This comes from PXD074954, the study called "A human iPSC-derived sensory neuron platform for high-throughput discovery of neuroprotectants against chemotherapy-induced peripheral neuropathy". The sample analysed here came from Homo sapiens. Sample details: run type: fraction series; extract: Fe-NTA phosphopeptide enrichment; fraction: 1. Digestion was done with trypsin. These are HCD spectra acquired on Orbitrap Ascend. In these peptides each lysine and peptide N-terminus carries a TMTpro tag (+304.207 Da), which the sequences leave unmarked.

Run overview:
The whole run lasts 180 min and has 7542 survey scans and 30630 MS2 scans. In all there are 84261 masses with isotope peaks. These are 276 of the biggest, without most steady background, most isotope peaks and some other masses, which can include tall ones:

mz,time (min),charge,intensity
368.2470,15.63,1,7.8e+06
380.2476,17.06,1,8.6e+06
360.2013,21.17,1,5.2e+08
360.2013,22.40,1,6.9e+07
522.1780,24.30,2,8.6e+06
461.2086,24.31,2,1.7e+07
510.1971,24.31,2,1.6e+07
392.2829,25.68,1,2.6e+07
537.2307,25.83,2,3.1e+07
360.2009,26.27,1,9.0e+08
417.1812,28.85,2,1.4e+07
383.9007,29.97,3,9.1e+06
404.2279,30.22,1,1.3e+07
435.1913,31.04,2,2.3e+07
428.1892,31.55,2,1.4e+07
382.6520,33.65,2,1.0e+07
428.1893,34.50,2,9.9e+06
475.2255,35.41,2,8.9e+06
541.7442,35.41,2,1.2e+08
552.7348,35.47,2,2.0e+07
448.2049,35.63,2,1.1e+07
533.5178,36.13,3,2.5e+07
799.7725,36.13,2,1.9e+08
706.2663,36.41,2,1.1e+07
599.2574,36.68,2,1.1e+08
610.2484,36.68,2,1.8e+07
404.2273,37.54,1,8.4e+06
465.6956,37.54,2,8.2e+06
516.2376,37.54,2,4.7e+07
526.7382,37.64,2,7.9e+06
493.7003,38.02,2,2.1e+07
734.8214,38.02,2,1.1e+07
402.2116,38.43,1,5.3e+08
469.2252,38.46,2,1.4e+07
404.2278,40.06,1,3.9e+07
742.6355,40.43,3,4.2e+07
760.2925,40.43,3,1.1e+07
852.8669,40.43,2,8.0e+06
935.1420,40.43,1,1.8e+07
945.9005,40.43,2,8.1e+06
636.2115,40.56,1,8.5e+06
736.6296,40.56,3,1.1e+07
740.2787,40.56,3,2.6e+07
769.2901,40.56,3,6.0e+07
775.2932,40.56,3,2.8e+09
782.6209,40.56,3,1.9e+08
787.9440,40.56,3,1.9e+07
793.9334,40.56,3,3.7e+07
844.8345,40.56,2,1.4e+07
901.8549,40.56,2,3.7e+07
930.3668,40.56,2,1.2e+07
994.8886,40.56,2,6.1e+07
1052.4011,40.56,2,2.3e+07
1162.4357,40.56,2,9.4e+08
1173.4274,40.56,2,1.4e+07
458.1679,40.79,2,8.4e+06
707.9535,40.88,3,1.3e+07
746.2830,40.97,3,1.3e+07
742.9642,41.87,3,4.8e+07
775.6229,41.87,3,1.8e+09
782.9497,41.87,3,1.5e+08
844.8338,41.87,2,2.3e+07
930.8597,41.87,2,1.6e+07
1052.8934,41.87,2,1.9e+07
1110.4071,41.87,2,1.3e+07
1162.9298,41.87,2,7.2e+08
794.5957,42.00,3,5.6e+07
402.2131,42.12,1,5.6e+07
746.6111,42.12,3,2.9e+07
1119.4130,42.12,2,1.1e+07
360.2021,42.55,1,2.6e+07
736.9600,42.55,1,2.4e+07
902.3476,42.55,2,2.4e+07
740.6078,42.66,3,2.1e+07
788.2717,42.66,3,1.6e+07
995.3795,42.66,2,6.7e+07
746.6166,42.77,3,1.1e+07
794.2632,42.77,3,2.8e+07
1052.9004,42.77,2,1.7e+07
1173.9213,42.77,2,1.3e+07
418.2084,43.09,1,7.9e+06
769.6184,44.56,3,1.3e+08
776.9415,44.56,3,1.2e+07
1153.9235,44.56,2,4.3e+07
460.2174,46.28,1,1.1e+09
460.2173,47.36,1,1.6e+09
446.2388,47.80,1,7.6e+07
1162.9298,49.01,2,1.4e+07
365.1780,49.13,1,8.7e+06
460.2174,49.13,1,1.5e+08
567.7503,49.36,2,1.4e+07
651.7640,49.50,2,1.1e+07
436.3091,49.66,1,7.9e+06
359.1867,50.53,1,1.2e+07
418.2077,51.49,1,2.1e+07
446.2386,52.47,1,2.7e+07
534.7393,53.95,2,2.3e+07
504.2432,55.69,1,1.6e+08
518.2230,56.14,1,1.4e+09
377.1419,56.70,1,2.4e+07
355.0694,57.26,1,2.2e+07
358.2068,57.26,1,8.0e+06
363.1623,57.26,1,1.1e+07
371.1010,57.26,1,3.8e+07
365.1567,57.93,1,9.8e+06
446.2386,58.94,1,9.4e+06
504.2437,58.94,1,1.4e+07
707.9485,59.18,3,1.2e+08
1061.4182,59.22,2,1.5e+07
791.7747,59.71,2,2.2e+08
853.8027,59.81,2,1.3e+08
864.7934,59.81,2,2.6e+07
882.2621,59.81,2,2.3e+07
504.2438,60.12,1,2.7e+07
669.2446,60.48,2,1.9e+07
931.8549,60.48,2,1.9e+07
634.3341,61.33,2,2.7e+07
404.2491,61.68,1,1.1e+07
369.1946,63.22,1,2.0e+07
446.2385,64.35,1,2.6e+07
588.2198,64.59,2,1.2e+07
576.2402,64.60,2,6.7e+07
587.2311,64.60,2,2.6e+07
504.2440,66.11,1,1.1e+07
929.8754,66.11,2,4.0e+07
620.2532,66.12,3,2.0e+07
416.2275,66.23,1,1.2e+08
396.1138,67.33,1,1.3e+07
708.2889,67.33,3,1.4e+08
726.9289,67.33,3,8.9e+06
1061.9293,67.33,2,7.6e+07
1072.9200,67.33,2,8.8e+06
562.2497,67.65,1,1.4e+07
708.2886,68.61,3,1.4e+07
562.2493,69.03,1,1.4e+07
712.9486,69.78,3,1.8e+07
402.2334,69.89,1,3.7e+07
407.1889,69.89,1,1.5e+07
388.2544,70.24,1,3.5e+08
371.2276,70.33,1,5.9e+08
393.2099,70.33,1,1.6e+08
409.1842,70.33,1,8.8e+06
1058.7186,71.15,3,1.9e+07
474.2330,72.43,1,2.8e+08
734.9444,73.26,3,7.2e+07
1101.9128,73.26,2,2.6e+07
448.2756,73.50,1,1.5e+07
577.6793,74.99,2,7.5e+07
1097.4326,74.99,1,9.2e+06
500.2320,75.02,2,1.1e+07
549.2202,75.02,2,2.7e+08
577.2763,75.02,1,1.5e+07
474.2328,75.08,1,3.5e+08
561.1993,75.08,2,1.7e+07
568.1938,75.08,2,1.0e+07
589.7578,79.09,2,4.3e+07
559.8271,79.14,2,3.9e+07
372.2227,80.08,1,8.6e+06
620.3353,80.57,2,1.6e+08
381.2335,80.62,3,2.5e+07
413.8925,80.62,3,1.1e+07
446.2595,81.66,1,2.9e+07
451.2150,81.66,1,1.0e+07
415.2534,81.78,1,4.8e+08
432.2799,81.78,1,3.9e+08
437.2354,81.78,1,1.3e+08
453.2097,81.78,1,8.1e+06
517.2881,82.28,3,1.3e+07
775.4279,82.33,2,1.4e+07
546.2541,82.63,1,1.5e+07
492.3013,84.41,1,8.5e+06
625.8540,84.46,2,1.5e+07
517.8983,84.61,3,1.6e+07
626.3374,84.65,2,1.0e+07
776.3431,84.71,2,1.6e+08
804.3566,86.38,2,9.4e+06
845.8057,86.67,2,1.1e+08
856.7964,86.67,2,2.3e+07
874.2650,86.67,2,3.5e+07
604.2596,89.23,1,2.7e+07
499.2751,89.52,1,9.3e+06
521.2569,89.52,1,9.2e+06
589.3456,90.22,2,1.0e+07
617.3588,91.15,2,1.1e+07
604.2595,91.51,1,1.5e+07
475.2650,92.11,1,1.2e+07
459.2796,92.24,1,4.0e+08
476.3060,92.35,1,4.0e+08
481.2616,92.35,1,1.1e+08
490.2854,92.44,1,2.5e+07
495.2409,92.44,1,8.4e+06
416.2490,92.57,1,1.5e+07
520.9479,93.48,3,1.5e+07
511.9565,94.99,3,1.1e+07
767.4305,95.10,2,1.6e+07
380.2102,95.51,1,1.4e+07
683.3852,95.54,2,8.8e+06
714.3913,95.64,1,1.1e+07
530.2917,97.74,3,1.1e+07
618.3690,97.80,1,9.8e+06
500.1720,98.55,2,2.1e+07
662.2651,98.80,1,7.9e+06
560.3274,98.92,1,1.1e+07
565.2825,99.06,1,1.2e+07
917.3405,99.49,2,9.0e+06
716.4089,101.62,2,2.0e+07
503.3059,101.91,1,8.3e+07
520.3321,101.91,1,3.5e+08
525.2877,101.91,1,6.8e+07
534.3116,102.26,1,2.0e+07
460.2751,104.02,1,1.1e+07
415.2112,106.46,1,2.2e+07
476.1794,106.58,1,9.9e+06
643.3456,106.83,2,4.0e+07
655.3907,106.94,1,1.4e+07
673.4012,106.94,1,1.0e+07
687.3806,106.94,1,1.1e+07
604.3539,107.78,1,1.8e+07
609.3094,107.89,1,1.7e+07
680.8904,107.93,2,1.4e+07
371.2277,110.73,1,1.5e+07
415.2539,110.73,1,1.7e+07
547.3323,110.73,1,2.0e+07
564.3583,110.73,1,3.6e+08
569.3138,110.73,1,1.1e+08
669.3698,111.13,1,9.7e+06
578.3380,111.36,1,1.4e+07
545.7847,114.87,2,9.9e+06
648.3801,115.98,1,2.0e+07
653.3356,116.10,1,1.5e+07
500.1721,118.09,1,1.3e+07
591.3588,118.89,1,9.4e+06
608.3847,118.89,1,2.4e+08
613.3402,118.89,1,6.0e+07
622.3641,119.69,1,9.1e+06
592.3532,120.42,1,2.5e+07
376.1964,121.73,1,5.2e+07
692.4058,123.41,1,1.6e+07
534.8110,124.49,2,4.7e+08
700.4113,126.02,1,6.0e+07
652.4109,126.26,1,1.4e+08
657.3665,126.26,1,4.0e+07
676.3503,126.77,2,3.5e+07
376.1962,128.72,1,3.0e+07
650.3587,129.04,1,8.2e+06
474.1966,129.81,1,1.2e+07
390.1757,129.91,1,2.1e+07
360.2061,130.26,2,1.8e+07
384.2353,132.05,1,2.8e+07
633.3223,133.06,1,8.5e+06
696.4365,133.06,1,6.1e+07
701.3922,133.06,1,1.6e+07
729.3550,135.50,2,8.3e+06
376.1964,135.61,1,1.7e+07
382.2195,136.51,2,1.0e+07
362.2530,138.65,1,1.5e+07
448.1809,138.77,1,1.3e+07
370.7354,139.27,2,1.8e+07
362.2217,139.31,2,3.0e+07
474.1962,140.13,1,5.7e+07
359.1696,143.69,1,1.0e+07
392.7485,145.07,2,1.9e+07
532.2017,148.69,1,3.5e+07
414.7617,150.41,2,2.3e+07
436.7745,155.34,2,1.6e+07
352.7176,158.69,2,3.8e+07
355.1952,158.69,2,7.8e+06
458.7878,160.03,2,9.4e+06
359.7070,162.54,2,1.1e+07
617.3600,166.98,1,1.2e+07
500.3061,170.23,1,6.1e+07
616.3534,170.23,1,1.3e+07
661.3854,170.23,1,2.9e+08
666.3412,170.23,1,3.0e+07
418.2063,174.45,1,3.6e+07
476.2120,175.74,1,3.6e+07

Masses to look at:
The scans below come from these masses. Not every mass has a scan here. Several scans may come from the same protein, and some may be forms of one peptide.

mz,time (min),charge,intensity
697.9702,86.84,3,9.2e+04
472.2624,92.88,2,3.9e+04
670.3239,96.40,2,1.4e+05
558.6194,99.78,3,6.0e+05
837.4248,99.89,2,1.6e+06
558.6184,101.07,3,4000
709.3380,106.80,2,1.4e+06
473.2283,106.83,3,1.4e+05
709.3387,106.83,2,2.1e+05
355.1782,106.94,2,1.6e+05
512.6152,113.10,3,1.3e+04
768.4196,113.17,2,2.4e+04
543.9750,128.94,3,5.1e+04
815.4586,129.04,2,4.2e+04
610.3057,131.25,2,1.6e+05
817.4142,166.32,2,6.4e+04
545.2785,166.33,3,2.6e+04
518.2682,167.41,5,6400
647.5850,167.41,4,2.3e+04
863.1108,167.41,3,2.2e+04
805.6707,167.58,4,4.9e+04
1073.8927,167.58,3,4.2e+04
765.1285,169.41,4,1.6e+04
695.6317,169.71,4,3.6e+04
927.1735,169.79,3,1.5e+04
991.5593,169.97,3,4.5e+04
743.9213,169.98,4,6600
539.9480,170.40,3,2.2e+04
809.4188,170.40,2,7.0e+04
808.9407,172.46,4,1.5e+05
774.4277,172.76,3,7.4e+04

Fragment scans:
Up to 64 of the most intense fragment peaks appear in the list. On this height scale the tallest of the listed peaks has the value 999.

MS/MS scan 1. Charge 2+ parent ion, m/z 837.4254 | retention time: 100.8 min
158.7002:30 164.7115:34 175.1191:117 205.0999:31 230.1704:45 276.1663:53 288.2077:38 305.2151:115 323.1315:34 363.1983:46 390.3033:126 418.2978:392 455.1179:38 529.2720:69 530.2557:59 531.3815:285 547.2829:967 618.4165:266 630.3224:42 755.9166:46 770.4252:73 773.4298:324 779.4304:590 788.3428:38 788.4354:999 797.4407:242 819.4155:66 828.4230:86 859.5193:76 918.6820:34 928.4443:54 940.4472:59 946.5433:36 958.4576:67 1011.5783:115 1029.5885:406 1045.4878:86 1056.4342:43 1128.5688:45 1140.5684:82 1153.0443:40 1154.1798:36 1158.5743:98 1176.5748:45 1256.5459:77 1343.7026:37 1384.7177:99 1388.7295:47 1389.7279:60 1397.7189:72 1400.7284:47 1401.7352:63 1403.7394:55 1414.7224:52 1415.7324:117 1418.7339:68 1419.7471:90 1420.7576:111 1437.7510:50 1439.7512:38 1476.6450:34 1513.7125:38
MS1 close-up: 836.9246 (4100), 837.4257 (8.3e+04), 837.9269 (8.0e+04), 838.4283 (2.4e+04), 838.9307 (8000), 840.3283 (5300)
Interpretation: IISPGSST(+79.97)PSSTR
Chance of being right: 98%
Fragment assignments: y1 (175.1191) | y2 (276.1663) | y3 (363.1983) | y5 (547.2829) | y10 (1056.4342) | y12 (1256.5459) | b1 (418.2978) | b2 (531.3815) | b3 (618.4165) | b6 (859.5193) | b7 (946.5433) | y5-H2O (529.2720) | y5-NH3 (530.2557) | y6-H3PO4 (630.3224) | y10-H3PO4 (958.4576) | y11-H3PO4 (1045.4878) | y12-H3PO4 (1158.5743) | b8-H3PO4 (1029.5885) | a1 (390.3033) | prec-H3PO4^2+ (788.4354) | prec-H2O^2+ (828.4230) | intact tag (305.2151)

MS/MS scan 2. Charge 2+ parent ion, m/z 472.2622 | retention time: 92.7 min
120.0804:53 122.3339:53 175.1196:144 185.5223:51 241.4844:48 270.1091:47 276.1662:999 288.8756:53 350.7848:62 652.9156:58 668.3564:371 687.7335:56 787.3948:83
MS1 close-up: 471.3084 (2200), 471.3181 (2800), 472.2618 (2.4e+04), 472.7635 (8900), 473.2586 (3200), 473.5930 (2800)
Interpretation: no confident match

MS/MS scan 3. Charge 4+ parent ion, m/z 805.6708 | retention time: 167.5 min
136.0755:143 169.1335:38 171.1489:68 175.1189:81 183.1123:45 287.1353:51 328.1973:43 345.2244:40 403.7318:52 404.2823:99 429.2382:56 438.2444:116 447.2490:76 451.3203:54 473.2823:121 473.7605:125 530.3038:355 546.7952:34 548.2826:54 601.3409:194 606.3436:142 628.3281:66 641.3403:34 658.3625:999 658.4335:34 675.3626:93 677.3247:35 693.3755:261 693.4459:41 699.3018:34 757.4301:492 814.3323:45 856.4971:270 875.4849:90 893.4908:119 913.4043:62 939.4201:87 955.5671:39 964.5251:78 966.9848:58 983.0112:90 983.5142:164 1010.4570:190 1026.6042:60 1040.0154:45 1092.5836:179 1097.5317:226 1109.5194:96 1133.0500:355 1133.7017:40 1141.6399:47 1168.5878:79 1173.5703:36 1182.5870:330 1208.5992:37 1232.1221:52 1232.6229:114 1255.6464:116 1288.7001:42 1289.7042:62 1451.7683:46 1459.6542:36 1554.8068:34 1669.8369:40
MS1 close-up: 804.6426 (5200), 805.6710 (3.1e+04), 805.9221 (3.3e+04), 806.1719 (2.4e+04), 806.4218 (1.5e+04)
Interpretation: VSDSISAQYPVVDHEFDAVVVGAGGAGLR
Chance of being right: 99%
Fragment assignments: y1 (175.1189) | y3 (345.2244) | y5 (473.2823) | y6 (530.3038) | y7 (601.3409) | y8 (658.3625) | y9 (757.4301) | y10 (856.4971) | y11 (955.5671) | y12 (1026.6042) | y13 (1141.6399) | y14 (1288.7001) | y16 (1554.8068) | y17 (1669.8369) | y20^2+ (983.0112) | b1 (404.2823) | b3 (606.3436) | b4 (693.3755) | b6 (893.4908) | b7 (964.5251) | b8 (1092.5836) | b9 (1255.6464) | b11 (1451.7683) | b16^2+ (1040.0154) | b17^2+ (1097.5317) | b18^2+ (1133.0500) | b19^2+ (1182.5870) | b20^2+ (1232.1221) | y3-NH3 (328.1973) | y8-NH3 (641.3403) | b4-H2O (675.3626) | b6-H2O (875.4849) | b19-H2O^2+ (1173.5703) | int SAQ (287.1353) | int PVVDH (548.2826) | int PVVDHE (677.3247) | Y immonium (136.0755) | y20^2+ iso1 (983.5142) | b20^2+ iso1 (1232.6229) | y14 iso1 (1289.7042)

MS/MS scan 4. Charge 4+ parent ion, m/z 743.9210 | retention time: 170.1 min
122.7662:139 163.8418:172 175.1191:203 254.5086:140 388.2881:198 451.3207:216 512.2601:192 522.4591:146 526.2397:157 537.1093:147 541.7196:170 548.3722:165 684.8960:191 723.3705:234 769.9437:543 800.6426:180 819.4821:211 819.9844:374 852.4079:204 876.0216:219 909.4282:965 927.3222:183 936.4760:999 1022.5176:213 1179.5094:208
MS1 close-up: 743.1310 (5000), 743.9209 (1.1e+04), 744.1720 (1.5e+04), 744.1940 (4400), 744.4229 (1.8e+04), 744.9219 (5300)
Interpretation: EASMEGIVTIVGLKPETTYAVR
Chance of being right: 90%
Fragment assignments: y1 (175.1191) | y8 (936.4760) | y9^2+ (684.8960) | y11^2+ (769.9437) | y12^2+ (819.4821) | y13^2+ (876.0216) | b4 (723.3705) | b5 (852.4079) | b6 (909.4282) | b7 (1022.5176) | y12^2+ iso1 (819.9844)

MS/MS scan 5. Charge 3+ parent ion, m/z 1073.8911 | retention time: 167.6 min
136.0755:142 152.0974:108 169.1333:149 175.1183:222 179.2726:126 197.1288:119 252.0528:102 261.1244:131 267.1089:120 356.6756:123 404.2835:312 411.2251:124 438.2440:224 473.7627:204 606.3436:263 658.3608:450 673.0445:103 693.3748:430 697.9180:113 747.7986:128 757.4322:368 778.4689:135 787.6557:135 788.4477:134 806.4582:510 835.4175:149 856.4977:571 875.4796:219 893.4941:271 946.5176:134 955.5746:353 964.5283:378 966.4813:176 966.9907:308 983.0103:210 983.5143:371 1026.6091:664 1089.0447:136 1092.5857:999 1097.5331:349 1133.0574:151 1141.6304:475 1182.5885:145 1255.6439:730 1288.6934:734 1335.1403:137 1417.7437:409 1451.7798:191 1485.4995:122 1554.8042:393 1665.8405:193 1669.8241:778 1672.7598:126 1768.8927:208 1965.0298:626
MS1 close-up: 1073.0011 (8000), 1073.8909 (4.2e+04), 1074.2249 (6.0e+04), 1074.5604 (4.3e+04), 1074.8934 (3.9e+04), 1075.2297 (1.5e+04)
Same neutral mass as scan 3, at another charge and at about the same time. Shared peaks include that scan's y10, y11, y12, y13, y14, y16, y17 and y20^2+.
Interpretation: VSDSISAQYPVVDHEFDAVVVGAGGAGLR
Chance of being right: 99%
Fragment assignments: y1 (175.1183) | y8 (658.3608) | y9 (757.4322) | y10 (856.4977) | y11 (955.5746) | y12 (1026.6091) | y13 (1141.6304) | y14 (1288.6934) | y15 (1417.7437) | y16 (1554.8042) | y17 (1669.8241) | y17^2+ (835.4175) | y18 (1768.8927) | y20 (1965.0298) | y20^2+ (983.0103) | b1 (404.2835) | b3 (606.3436) | b4 (693.3748) | b5 (806.4582) | b6 (893.4941) | b7 (964.5283) | b8 (1092.5857) | b9 (1255.6439) | b11 (1451.7798) | b13 (1665.8405) | b15^2+ (966.4813) | b17^2+ (1097.5331) | b18^2+ (1133.0574) | b19^2+ (1182.5885) | b5-H2O (788.4477) | b6-H2O (875.4796) | b7-H2O (946.5176) | int PV-CO (169.1333) | int PV (197.1288) | int YP (261.1244) | int HE (267.1089) | int PVVD (411.2251) | Y immonium (136.0755) | b15^2+ iso1 (966.9907) | y20^2+ iso1 (983.5143)

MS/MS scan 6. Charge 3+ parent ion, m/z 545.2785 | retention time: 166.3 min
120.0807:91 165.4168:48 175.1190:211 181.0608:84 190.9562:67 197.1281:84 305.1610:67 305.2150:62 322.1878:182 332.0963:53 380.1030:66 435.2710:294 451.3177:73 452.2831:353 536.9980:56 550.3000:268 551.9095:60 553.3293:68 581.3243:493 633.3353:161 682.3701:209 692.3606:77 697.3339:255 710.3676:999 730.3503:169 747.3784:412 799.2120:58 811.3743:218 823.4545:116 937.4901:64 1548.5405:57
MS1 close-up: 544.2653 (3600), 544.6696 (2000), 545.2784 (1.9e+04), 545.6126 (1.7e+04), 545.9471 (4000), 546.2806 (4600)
Interpretation: FEELNM(+15.99)DLFR
Chance of being right: 99%
Fragment assignments: y1 (175.1190) | y2 (322.1878) | y3 (435.2710) | y4 (550.3000) | y5 (697.3339) | y6 (811.3743) | b1 (452.2831) | b2 (581.3243) | b3 (710.3676) | b4 (823.4545) | b5 (937.4901) | y2-NH3 (305.1610) | y5-CH4SO (633.3353) | y6-CH4SO (747.3784) | b3-H2O (692.3606) | a2 (553.3293) | a3 (682.3701) | F immonium (120.0807) | intact tag (305.2150)

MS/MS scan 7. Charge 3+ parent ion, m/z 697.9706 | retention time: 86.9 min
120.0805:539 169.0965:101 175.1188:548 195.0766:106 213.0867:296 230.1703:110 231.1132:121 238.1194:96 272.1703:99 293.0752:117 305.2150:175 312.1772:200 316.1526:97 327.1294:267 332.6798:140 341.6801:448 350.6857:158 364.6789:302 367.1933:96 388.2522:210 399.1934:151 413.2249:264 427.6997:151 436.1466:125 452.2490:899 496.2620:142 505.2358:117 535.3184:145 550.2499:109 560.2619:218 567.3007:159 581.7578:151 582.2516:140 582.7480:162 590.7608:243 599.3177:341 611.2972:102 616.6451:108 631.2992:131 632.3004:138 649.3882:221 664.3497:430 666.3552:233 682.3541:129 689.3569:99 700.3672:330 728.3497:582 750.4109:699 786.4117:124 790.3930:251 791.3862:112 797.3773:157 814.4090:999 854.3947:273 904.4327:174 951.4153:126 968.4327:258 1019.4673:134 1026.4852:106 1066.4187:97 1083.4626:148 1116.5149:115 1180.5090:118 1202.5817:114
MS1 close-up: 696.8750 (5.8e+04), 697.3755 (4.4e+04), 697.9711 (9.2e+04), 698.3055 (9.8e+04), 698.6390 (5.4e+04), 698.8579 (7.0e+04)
Interpretation: M(+15.99)FTNPDNGS(+79.97)PAM(+15.99)THR
Chance of being right: 99%
Fragment assignments: y1 (175.1188) | y2 (312.1772) | y3 (413.2249) | y4 (560.2619) | y5 (631.2992) | y5^2+ (316.1526) | y6 (728.3497) | y6^2+ (364.6789) | y9 (1066.4187) | b1 (452.2490) | b2 (599.3177) | b3 (700.3672) | b4 (814.4090) | b6 (1026.4852) | y4-CH4SO (496.2620) | y5-CH4SO (567.3007) | y6-CH4SO (664.3497) | y6-CH4SO^2+ (332.6798) | y7-H3PO4^2+ (399.1934) | y8-H3PO4 (854.3947) | y8-H3PO4^2+ (427.6997) | y9-H3PO4 (968.4327) | y10-H3PO4 (1083.4626) | y11-H3PO4^2+ (590.7608) | b2-CH4SO (535.3184) | b3-H2O (682.3541) | b4-CH4SO (750.4109) | b4-NH3 (797.3773) | a4 (786.4117) | int PA (169.0965) | int PD (213.0867) | int NPD (327.1294) | F immonium (120.0805) | intact tag (305.2150)

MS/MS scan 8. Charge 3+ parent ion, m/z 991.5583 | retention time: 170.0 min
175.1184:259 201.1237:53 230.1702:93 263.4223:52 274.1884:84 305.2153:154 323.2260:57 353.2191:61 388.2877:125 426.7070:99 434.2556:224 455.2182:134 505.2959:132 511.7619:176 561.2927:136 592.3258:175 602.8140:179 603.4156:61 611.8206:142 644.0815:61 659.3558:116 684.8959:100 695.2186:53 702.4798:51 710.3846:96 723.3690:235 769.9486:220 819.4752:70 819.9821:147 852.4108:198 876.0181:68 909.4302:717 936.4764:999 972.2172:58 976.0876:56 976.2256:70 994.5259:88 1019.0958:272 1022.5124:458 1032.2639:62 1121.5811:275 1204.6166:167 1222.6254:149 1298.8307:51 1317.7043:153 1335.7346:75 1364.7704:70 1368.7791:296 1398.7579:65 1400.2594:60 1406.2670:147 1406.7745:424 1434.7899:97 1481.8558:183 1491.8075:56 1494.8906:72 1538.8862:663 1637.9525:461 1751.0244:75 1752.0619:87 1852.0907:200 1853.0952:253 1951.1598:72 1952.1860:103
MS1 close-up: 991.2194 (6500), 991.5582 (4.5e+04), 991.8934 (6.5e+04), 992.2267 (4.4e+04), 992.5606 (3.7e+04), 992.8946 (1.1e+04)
Same neutral mass as scan 4, at another charge and at about the same time. The peaks in common include that scan's b6, b7, y1, y8, y9^2+, y11^2+, y12^2+ and y13^2+.
Interpretation: EASMEGIVTIVGLKPETTYAVR
Chance of being right: 99%
Fragment assignments: y1 (175.1184) | y2 (274.1884) | y6 (710.3846) | y8 (936.4764) | y9 (1368.7791) | y9^2+ (684.8959) | y10 (1481.8558) | y11 (1538.8862) | y11^2+ (769.9486) | y12 (1637.9525) | y12^2+ (819.4752) | y13 (1751.0244) | y13^2+ (876.0181) | y14 (1852.0907) | y15 (1951.1598) | y15^2+ (976.0876) | b1 (434.2556) | b2 (505.2959) | b3 (592.3258) | b4 (723.3690) | b5 (852.4108) | b6 (909.4302) | b7 (1022.5124) | b8 (1121.5811) | b9 (1222.6254) | b10 (1335.7346) | b11 (1434.7899) | b12 (1491.8075) | b14^2+ (1019.0958) | b9-H2O (1204.6166) | b10-H2O (1317.7043) | a7 (994.5259) | int VT (201.1237) | int GLK (603.4156) | int VGLK (702.4798) | intact tag (305.2153) | y14 iso1 (1853.0952)

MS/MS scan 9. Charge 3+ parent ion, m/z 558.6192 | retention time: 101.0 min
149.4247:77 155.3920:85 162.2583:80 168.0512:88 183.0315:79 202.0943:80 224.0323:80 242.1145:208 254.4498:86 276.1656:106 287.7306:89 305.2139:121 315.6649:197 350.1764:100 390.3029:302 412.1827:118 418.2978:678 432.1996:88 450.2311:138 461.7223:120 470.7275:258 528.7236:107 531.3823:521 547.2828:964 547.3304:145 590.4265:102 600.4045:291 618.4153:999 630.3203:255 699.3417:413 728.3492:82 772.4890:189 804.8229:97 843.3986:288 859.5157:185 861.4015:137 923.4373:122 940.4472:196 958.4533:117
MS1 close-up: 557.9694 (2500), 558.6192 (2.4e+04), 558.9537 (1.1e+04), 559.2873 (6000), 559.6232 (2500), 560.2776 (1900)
The same neutral mass as scan 1, at another charge and at about the same time. Recurring here: that scan's b1, b2, b3, b6, y2 and y5.
Interpretation: IISPGSST(+79.97)PSSTR
Chance of being right: 98%
Fragment assignments: y2 (276.1656) | y4 (450.2311) | y5 (547.2828) | y10^2+ (528.7236) | b1 (418.2978) | b2 (531.3823) | b3 (618.4153) | b5 (772.4890) | b6 (859.5157) | y6-H3PO4 (630.3203) | y6-H3PO4^2+ (315.6649) | y9-H3PO4 (861.4015) | y10-H3PO4 (958.4533) | b3-H2O (600.4045) | a1 (390.3029) | int SPG (242.1145) | intact tag (305.2139)

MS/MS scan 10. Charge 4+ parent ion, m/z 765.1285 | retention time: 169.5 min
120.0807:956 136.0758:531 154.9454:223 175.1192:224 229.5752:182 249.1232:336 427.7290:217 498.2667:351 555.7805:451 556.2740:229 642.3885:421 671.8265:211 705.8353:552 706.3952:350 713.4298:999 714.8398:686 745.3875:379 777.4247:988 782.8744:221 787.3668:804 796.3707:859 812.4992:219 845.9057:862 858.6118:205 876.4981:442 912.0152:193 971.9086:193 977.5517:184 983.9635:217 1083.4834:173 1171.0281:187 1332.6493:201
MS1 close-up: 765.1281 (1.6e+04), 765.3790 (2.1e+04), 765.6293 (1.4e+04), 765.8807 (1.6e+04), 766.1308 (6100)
Interpretation: YNYHLDSSGSYVFENTVATVM(+15.99)ALR
Chance of being right: 99%
Fragment assignments: y1 (175.1192) | y6 (706.3952) | y7 (777.4247) | y8 (876.4981) | y9 (977.5517) | b3 (745.3875) | b5^2+ (498.2667) | b6^2+ (555.7805) | b10^2+ (714.8398) | b11^2+ (796.3707) | b12^2+ (845.9057) | b14^2+ (983.9635) | y7-CH4SO (713.4298) | y8-CH4SO (812.4992) | b10-H2O^2+ (705.8353) | b11-H2O^2+ (787.3668) | F immonium (120.0807) | Y immonium (136.0758)

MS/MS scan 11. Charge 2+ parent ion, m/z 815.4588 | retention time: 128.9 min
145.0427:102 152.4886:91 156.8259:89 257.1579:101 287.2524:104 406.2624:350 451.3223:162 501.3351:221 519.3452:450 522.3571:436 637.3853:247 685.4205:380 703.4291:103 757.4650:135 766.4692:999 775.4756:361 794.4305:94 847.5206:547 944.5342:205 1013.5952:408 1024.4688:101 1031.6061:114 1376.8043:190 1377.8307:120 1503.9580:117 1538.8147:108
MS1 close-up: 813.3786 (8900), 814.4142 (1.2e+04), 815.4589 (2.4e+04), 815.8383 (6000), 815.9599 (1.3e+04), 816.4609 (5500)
Interpretation: TLPS(+79.97)PIDAK
Chance of being right: 99%
Fragment assignments: y1 (451.3223) | y2 (522.3571) | y3 (637.3853) | y5 (847.5206) | b1 (406.2624) | b2 (519.3452) | y7-H3PO4 (1013.5952) | b2-H2O (501.3351) | b4-H3PO4 (685.4205) | prec-H3PO4^2+ (766.4692)

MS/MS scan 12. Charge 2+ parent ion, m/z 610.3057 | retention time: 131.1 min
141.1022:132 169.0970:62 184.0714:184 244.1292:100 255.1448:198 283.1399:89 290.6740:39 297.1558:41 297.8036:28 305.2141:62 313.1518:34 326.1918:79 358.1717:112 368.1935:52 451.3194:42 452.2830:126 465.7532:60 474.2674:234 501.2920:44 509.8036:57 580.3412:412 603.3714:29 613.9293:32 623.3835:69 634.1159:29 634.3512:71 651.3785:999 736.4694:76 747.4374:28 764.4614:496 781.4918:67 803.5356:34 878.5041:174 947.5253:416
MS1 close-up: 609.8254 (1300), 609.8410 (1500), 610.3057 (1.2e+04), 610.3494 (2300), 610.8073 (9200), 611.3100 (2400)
Interpretation: FQALNS(+79.97)VG
Chance of being right: 99%
Fragment assignments: b1 (452.2830) | b2 (580.3412) | b3 (651.3785) | b4 (764.4614) | b5 (878.5041) | y3-H3PO4 (244.1292) | y4-H3PO4 (358.1717) | b3-NH3 (634.3512) | b4-NH3 (747.4374) | b6-H3PO4 (947.5253) | a3 (623.3835) | a4 (736.4694) | intact tag (305.2141)

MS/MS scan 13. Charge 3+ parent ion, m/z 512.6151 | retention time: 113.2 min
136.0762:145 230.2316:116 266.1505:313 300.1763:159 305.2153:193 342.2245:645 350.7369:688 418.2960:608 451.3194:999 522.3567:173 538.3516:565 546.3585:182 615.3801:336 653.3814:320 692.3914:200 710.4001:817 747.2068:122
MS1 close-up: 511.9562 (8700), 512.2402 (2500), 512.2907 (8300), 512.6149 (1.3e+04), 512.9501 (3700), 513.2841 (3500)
Interpretation: IQS(+79.97)LGDSK
Chance of being right: 99%
Fragment assignments: y1 (451.3194) | y2 (538.3516) | y3 (653.3814) | y4 (710.4001) | b1 (418.2960) | b2 (546.3585) | y4-H2O (692.3914) | b3-H3PO4 (615.3801) | intact tag (305.2153)

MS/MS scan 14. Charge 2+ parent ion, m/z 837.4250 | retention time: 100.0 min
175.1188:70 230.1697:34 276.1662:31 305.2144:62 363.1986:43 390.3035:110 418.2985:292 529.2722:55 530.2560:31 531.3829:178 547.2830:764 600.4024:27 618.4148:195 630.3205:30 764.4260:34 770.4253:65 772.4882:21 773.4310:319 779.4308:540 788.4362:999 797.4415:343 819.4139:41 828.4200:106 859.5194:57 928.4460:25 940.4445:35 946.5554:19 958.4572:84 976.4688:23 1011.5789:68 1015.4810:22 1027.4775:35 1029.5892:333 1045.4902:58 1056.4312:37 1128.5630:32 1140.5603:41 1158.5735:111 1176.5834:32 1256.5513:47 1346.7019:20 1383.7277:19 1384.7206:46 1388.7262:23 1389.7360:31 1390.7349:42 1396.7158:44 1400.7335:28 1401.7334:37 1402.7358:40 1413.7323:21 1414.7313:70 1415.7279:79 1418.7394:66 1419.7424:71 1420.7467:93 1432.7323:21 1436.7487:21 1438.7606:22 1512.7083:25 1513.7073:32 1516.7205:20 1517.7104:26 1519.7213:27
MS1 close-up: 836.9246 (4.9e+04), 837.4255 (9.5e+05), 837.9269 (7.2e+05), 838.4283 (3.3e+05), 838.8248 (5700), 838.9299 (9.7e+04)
Same neutral mass as scan 9, at another charge. The peaks in common include that scan's b1, b2, b3, b5, b6, y2 and y5.
Interpretation: IISPGSST(+79.97)PSSTR
Chance of being right: 98%
Fragment assignments: y1 (175.1188) | y2 (276.1662) | y3 (363.1986) | y5 (547.2830) | y10 (1056.4312) | y12 (1256.5513) | b1 (418.2985) | b2 (531.3829) | b3 (618.4148) | b5 (772.4882) | b6 (859.5194) | b7 (946.5554) | y5-H2O (529.2722) | y5-NH3 (530.2560) | y6-H3PO4 (630.3205) | y10-H3PO4 (958.4572) | y11-H3PO4 (1045.4902) | y12-H3PO4 (1158.5735) | b3-H2O (600.4024) | b8-H3PO4 (1029.5892) | a1 (390.3035) | prec-H3PO4^2+ (788.4362) | prec-H2O^2+ (828.4200) | intact tag (305.2144)

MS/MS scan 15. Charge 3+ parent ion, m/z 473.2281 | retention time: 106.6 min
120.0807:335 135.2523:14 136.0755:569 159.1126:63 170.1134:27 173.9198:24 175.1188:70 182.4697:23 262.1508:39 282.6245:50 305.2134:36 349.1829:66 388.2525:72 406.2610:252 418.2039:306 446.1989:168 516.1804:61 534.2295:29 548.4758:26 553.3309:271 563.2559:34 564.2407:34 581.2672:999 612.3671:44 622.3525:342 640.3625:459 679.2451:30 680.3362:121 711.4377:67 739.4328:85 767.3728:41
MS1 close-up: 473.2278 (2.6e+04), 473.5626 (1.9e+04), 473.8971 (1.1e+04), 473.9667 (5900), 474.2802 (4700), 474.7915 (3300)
Interpretation: TFSVYS(+79.97)SSR
Chance of being right: 95%
Alternatives: TFSVYSS(+79.97)SR [5%]
Fragment assignments, taking the likeliest candidate: y1 (175.1188) | y2 (262.1508) | y3 (349.1829) | y4 (516.1804) | y5 (679.2451) | b1 (406.2610) | b2 (553.3309) | b3 (640.3625) | b4 (739.4328) | y4-H3PO4 (418.2039) | y5-H3PO4 (581.2672) | y6-H3PO4 (680.3362) | y7-H3PO4 (767.3728) | b3-H2O (622.3525) | a3 (612.3671) | a4 (711.4377) | F immonium (120.0807) | Y immonium (136.0755) | intact tag (305.2134)

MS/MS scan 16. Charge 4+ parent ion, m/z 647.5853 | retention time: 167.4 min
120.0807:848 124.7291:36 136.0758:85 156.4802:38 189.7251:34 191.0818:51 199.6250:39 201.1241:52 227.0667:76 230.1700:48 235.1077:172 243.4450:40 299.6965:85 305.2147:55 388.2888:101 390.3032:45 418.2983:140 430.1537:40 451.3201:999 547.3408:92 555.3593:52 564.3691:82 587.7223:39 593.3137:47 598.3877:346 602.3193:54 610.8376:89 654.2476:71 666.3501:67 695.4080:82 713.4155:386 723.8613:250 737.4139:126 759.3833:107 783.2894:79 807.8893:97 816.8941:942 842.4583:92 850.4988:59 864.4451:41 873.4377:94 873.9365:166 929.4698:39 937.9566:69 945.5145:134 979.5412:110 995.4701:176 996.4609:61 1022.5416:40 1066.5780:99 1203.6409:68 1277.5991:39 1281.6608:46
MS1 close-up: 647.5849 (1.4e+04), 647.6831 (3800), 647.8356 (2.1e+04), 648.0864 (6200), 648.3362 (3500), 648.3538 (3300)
Interpretation: IEW(+3.99)LESHQDADIEDFK
Chance of being right: 90%
Fragment assignments: y1 (451.3201) | y2 (598.3877) | y2^2+ (299.6965) | y3 (713.4155) | y4 (842.4583) | b1 (418.2983) | b2 (547.3408) | b3 (737.4139) | b4 (850.4988) | b5 (979.5412) | b6 (1066.5780) | b7 (1203.6409) | b7^2+ (602.3193) | b8^2+ (666.3501) | b9^2+ (723.8613) | b10^2+ (759.3833) | b11^2+ (816.8941) | b12^2+ (873.4377) | b13^2+ (937.9566) | b14^2+ (995.4701) | y3-H2O (695.4080) | b7-H2O^2+ (593.3137) | b11-H2O^2+ (807.8893) | a1 (390.3032) | int QDAD (430.1537) | F immonium (120.0807) | intact tag (305.2147) | b12^2+ iso1 (873.9365)

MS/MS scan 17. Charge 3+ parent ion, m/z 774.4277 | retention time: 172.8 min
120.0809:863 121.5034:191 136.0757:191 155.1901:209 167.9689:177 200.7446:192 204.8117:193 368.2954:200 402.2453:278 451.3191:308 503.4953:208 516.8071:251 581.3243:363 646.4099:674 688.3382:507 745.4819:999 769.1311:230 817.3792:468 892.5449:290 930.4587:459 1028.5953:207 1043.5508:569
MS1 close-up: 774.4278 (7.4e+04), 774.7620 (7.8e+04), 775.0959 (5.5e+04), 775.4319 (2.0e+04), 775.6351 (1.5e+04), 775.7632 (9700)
Interpretation: IVEVFGTEVLLENGDINR
Chance of being right: 90%
Fragment assignments: y3 (402.2453) | y6 (688.3382) | y7 (817.3792) | y8 (930.4587) | y9 (1043.5508) | b3 (646.4099) | b4 (745.4819) | b5 (892.5449) | F immonium (120.0809)

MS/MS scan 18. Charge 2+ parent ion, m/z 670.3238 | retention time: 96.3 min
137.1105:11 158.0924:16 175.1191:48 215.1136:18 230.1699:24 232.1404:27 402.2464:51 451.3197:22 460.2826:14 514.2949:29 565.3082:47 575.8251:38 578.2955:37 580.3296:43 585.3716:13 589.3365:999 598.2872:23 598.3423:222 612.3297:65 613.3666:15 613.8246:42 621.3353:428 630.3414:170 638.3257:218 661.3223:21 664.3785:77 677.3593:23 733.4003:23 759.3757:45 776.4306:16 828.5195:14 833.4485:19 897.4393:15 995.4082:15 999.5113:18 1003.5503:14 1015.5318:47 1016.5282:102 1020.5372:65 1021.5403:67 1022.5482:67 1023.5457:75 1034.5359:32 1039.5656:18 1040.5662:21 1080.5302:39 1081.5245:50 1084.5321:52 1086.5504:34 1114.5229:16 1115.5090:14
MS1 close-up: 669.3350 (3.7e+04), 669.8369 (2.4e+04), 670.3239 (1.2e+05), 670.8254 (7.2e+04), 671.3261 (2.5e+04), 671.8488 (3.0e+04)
Interpretation: GM(+15.99)S(+79.97)VYGLGR
Chance of being right: 99%
Fragment assignments: y1 (175.1191) | y2 (232.1404) | y4 (402.2464) | y5 (565.3082) | y6 (664.3785) | y1-NH3 (158.0924) | y2-NH3 (215.1136) | y7-H3PO4 (733.4003) | b3-H3PO4 (578.2955) | b4-H3PO4 (677.3593) | b6-H3PO4 (897.4393) | prec-H3PO4^2+ (621.3353) | prec-CH4SO^2+ (638.3257) | prec-H2O^2+ (661.3223)

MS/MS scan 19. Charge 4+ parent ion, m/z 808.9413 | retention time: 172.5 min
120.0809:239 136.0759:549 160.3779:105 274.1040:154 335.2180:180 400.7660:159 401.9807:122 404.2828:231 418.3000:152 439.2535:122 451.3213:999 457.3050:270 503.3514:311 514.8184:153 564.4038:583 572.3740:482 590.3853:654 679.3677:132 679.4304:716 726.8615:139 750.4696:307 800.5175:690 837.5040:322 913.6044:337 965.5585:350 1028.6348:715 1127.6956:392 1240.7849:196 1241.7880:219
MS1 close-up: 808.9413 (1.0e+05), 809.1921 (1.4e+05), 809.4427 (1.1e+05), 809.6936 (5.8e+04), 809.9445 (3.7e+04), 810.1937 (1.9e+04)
Interpretation: VVSPIIDVINM(+15.99)DNFQYVGASADLK
Chance of being right: 99%
Fragment assignments: y1 (451.3213) | y2 (564.4038) | y3 (679.4304) | y4 (750.4696) | y5 (837.5040) | y7 (965.5585) | b1 (404.2828) | b2 (503.3514) | b3 (590.3853) | b5 (800.5175) | b6 (913.6044) | b7 (1028.6348) | b8 (1127.6956) | b9 (1240.7849) | b3-H2O (572.3740) | int SAD (274.1040) | int PIID (439.2535) | F immonium (120.0809) | Y immonium (136.0759) | b9 iso1 (1241.7880)

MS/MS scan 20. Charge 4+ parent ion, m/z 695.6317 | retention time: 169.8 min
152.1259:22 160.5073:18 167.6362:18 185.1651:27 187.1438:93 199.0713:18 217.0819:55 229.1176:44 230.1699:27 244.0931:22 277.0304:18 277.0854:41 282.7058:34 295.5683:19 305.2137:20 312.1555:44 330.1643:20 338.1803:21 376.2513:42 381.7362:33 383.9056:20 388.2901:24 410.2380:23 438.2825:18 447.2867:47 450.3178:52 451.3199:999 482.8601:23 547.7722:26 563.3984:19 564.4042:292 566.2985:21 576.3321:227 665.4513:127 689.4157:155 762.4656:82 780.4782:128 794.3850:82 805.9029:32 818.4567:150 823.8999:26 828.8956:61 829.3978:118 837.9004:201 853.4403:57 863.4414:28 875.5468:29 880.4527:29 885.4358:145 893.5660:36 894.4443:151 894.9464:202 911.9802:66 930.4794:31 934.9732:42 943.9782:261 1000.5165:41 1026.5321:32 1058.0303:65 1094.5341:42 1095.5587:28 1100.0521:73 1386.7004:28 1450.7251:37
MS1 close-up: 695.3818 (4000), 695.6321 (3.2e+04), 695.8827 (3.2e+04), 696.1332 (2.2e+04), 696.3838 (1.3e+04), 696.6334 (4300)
Interpretation: AAELEM(+15.99)ELNEHSLVIDTLK
Chance of being right: 99%
Fragment assignments: y1 (451.3199) | y2 (564.4042) | y2^2+ (282.7058) | y3 (665.4513) | y4 (780.4782) | y5 (893.5660) | b1 (376.2513) | b2 (447.2867) | b3 (576.3321) | b4 (689.4157) | b5 (818.4567) | b7 (1094.5341) | b11^2+ (794.3850) | b12^2+ (837.9004) | b13^2+ (894.4443) | b14^2+ (943.9782) | b15^2+ (1000.5165) | b16^2+ (1058.0303) | y4-H2O (762.4656) | y4-H2O^2+ (381.7362) | y5-H2O (875.5468) | y5-H2O^2+ (438.2825) | b10-CH4SO (1386.7004) | b12-H2O^2+ (828.8956) | b13-H2O^2+ (885.4358) | b14-H2O^2+ (934.9732) | b17-NH3^2+ (1100.0521) | int DT-H2O (199.0713) | int DT (217.0819) | int ID (229.1176) | int NE (244.0931) | int EM(+15.99) (277.0854) | int IDT-H2O (312.1555) | int IDT (330.1643) | int HSL (338.1803) | intact tag (305.2137) | b12-H2O^2+ iso1 (829.3978) | b13^2+ iso1 (894.9464)

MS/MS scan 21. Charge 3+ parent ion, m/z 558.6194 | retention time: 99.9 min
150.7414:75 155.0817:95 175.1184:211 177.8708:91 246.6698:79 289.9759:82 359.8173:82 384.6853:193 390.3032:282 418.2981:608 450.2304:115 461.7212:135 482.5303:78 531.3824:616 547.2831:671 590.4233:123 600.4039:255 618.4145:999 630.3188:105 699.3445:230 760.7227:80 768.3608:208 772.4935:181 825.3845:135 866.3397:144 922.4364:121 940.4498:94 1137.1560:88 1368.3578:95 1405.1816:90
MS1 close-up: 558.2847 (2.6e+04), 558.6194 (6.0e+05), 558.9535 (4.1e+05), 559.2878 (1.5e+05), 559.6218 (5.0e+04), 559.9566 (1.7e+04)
The same neutral mass as scan 1, in a different charge state. Recurring here: scan 1's b1, b2, b3, y1 and y5.
Interpretation: IISPGSST(+79.97)PSSTR
Chance of being right: 85%
Alternatives: IISPGSS(+79.97)TPSSTR [10%]
Fragment assignments, taking the likeliest candidate: y1 (175.1184) | y4 (450.2304) | y5 (547.2831) | b1 (418.2981) | b2 (531.3824) | b3 (618.4145) | b5 (772.4935) | y6-H3PO4 (630.3188) | b3-H2O (600.4039) | a1 (390.3032) | a3 (590.4233) | int PG (155.0817)

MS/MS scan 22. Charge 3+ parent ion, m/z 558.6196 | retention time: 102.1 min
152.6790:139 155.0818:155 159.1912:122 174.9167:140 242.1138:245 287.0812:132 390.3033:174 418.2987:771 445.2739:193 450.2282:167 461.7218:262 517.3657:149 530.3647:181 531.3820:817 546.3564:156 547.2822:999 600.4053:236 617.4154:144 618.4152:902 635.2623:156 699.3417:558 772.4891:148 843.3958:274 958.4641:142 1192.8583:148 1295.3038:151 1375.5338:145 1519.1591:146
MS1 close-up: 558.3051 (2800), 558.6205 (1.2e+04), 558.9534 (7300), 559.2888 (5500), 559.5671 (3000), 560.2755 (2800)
Same precursor as scan 21, but 2 min later. Shared peaks include scan 21's b1, b2, b3, b5, y4 and y5.
Interpretation: IISPGSST(+79.97)PSSTR
Chance of being right: 60%
Alternatives: IISPGSS(+79.97)TPSSTR [25%]; IISPGS(+79.97)STPSSTR [10%]
Fragment assignments, taking the likeliest candidate: y4 (450.2282) | y5 (547.2822) | b1 (418.2987) | b2 (531.3820) | b3 (618.4152) | b5 (772.4891) | y10-H3PO4 (958.4641) | b3-H2O (600.4053) | a1 (390.3033) | int PG (155.0818) | int SPG (242.1138)

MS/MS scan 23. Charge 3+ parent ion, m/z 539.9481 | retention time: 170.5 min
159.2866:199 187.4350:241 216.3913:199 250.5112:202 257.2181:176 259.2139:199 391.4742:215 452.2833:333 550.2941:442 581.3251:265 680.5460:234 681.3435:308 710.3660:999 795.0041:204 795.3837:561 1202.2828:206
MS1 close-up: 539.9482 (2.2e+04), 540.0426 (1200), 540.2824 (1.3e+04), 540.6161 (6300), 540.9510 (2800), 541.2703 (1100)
Against scan 6, this peptide measures about 15.99 Da lighter. Recurring here: that scan's b1, b2, b3 and y4. Moved by the same mass: scan 6's y5 to 681.3435, y6 to 795.3837.
Interpretation: FEELNMDLFR
Chance of being right: 99%
Fragment assignments: y4 (550.2941) | y5 (681.3435) | y6 (795.3837) | b1 (452.2833) | b2 (581.3251) | b3 (710.3660)

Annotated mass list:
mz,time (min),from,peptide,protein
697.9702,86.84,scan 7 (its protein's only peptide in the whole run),M(+15.99)FTNPDNGS(+79.97)PAM(+15.99)THR,SLC4A4 (rests on one peptide)
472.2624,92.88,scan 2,not assigned,-
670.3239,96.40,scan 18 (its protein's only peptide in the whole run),GM(+15.99)S(+79.97)VYGLGR,CNN3 (rests on one peptide)
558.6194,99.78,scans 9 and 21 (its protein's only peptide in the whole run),IISPGSST(+79.97)PSSTR,RPRD2 (rests on one peptide)
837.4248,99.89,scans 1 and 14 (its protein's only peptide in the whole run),IISPGSST(+79.97)PSSTR,RPRD2 (rests on one peptide)
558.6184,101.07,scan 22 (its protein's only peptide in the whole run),IISPGSST(+79.97)PSSTR (site uncertain),RPRD2 (rests on one peptide)
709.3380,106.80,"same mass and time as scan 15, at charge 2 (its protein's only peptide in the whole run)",TFSVYS(+79.97)SSR (site uncertain),VPS51 (rests on one peptide)
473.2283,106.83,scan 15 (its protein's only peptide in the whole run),TFSVYS(+79.97)SSR (site uncertain),VPS51 (rests on one peptide)
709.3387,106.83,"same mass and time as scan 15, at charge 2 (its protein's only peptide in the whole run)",TFSVYS(+79.97)SSR (site uncertain),VPS51 (rests on one peptide)
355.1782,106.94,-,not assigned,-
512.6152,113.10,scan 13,IQS(+79.97)LGDSK,AARS1
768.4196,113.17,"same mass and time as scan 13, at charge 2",IQS(+79.97)LGDSK,AARS1
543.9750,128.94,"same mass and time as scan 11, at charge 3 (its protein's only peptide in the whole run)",TLPS(+79.97)PIDAK,RFX7 (rests on one peptide)
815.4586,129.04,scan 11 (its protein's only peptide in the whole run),TLPS(+79.97)PIDAK,RFX7 (rests on one peptide)
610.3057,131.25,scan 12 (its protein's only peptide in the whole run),FQALNS(+79.97)VG,PLEKHG3 (rests on one peptide)
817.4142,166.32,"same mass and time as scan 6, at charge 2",FEELNM(+15.99)DLFR,HSPA5
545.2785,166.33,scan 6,FEELNM(+15.99)DLFR,HSPA5
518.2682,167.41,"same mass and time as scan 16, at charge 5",IEW(+3.99)LESHQDADIEDFK,HSPA5
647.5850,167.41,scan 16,IEW(+3.99)LESHQDADIEDFK,HSPA5
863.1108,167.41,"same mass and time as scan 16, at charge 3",IEW(+3.99)LESHQDADIEDFK,HSPA5
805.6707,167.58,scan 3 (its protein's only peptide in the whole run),VSDSISAQYPVVDHEFDAVVVGAGGAGLR,SDHA (rests on one peptide)
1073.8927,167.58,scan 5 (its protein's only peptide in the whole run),VSDSISAQYPVVDHEFDAVVVGAGGAGLR,SDHA (rests on one peptide)
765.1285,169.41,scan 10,YNYHLDSSGSYVFENTVATVM(+15.99)ALR,AARS1
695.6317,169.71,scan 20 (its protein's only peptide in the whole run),AAELEM(+15.99)ELNEHSLVIDTLK,PFDN2 (rests on one peptide)
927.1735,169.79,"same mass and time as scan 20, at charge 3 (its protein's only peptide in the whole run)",AAELEM(+15.99)ELNEHSLVIDTLK,PFDN2 (rests on one peptide)
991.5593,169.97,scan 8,EASMEGIVTIVGLKPETTYAVR,NCAM1
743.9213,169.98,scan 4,EASMEGIVTIVGLKPETTYAVR,NCAM1
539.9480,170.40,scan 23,FEELNMDLFR,HSPA5
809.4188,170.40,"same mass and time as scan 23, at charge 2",FEELNMDLFR,HSPA5
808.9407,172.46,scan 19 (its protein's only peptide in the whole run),VVSPIIDVINM(+15.99)DNFQYVGASADLK,GALNT2 (rests on one peptide)
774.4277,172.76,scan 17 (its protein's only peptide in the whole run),IVEVFGTEVLLENGDINR,DCAKD (rests on one peptide)

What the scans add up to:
- Scans 6, 16 and 23: 2 peptides of Endoplasmic reticulum chaperone BiP (HSPA5, P11021). These scans cover residues 327-336 and 602-617 of its 654 residues.
- Scans 10 and 13: 2 peptides of Alanine--tRNA ligase, cytoplasmic (AARS1, P49588). These scans cover residues 397-404 and 487-510 of its 968 residues.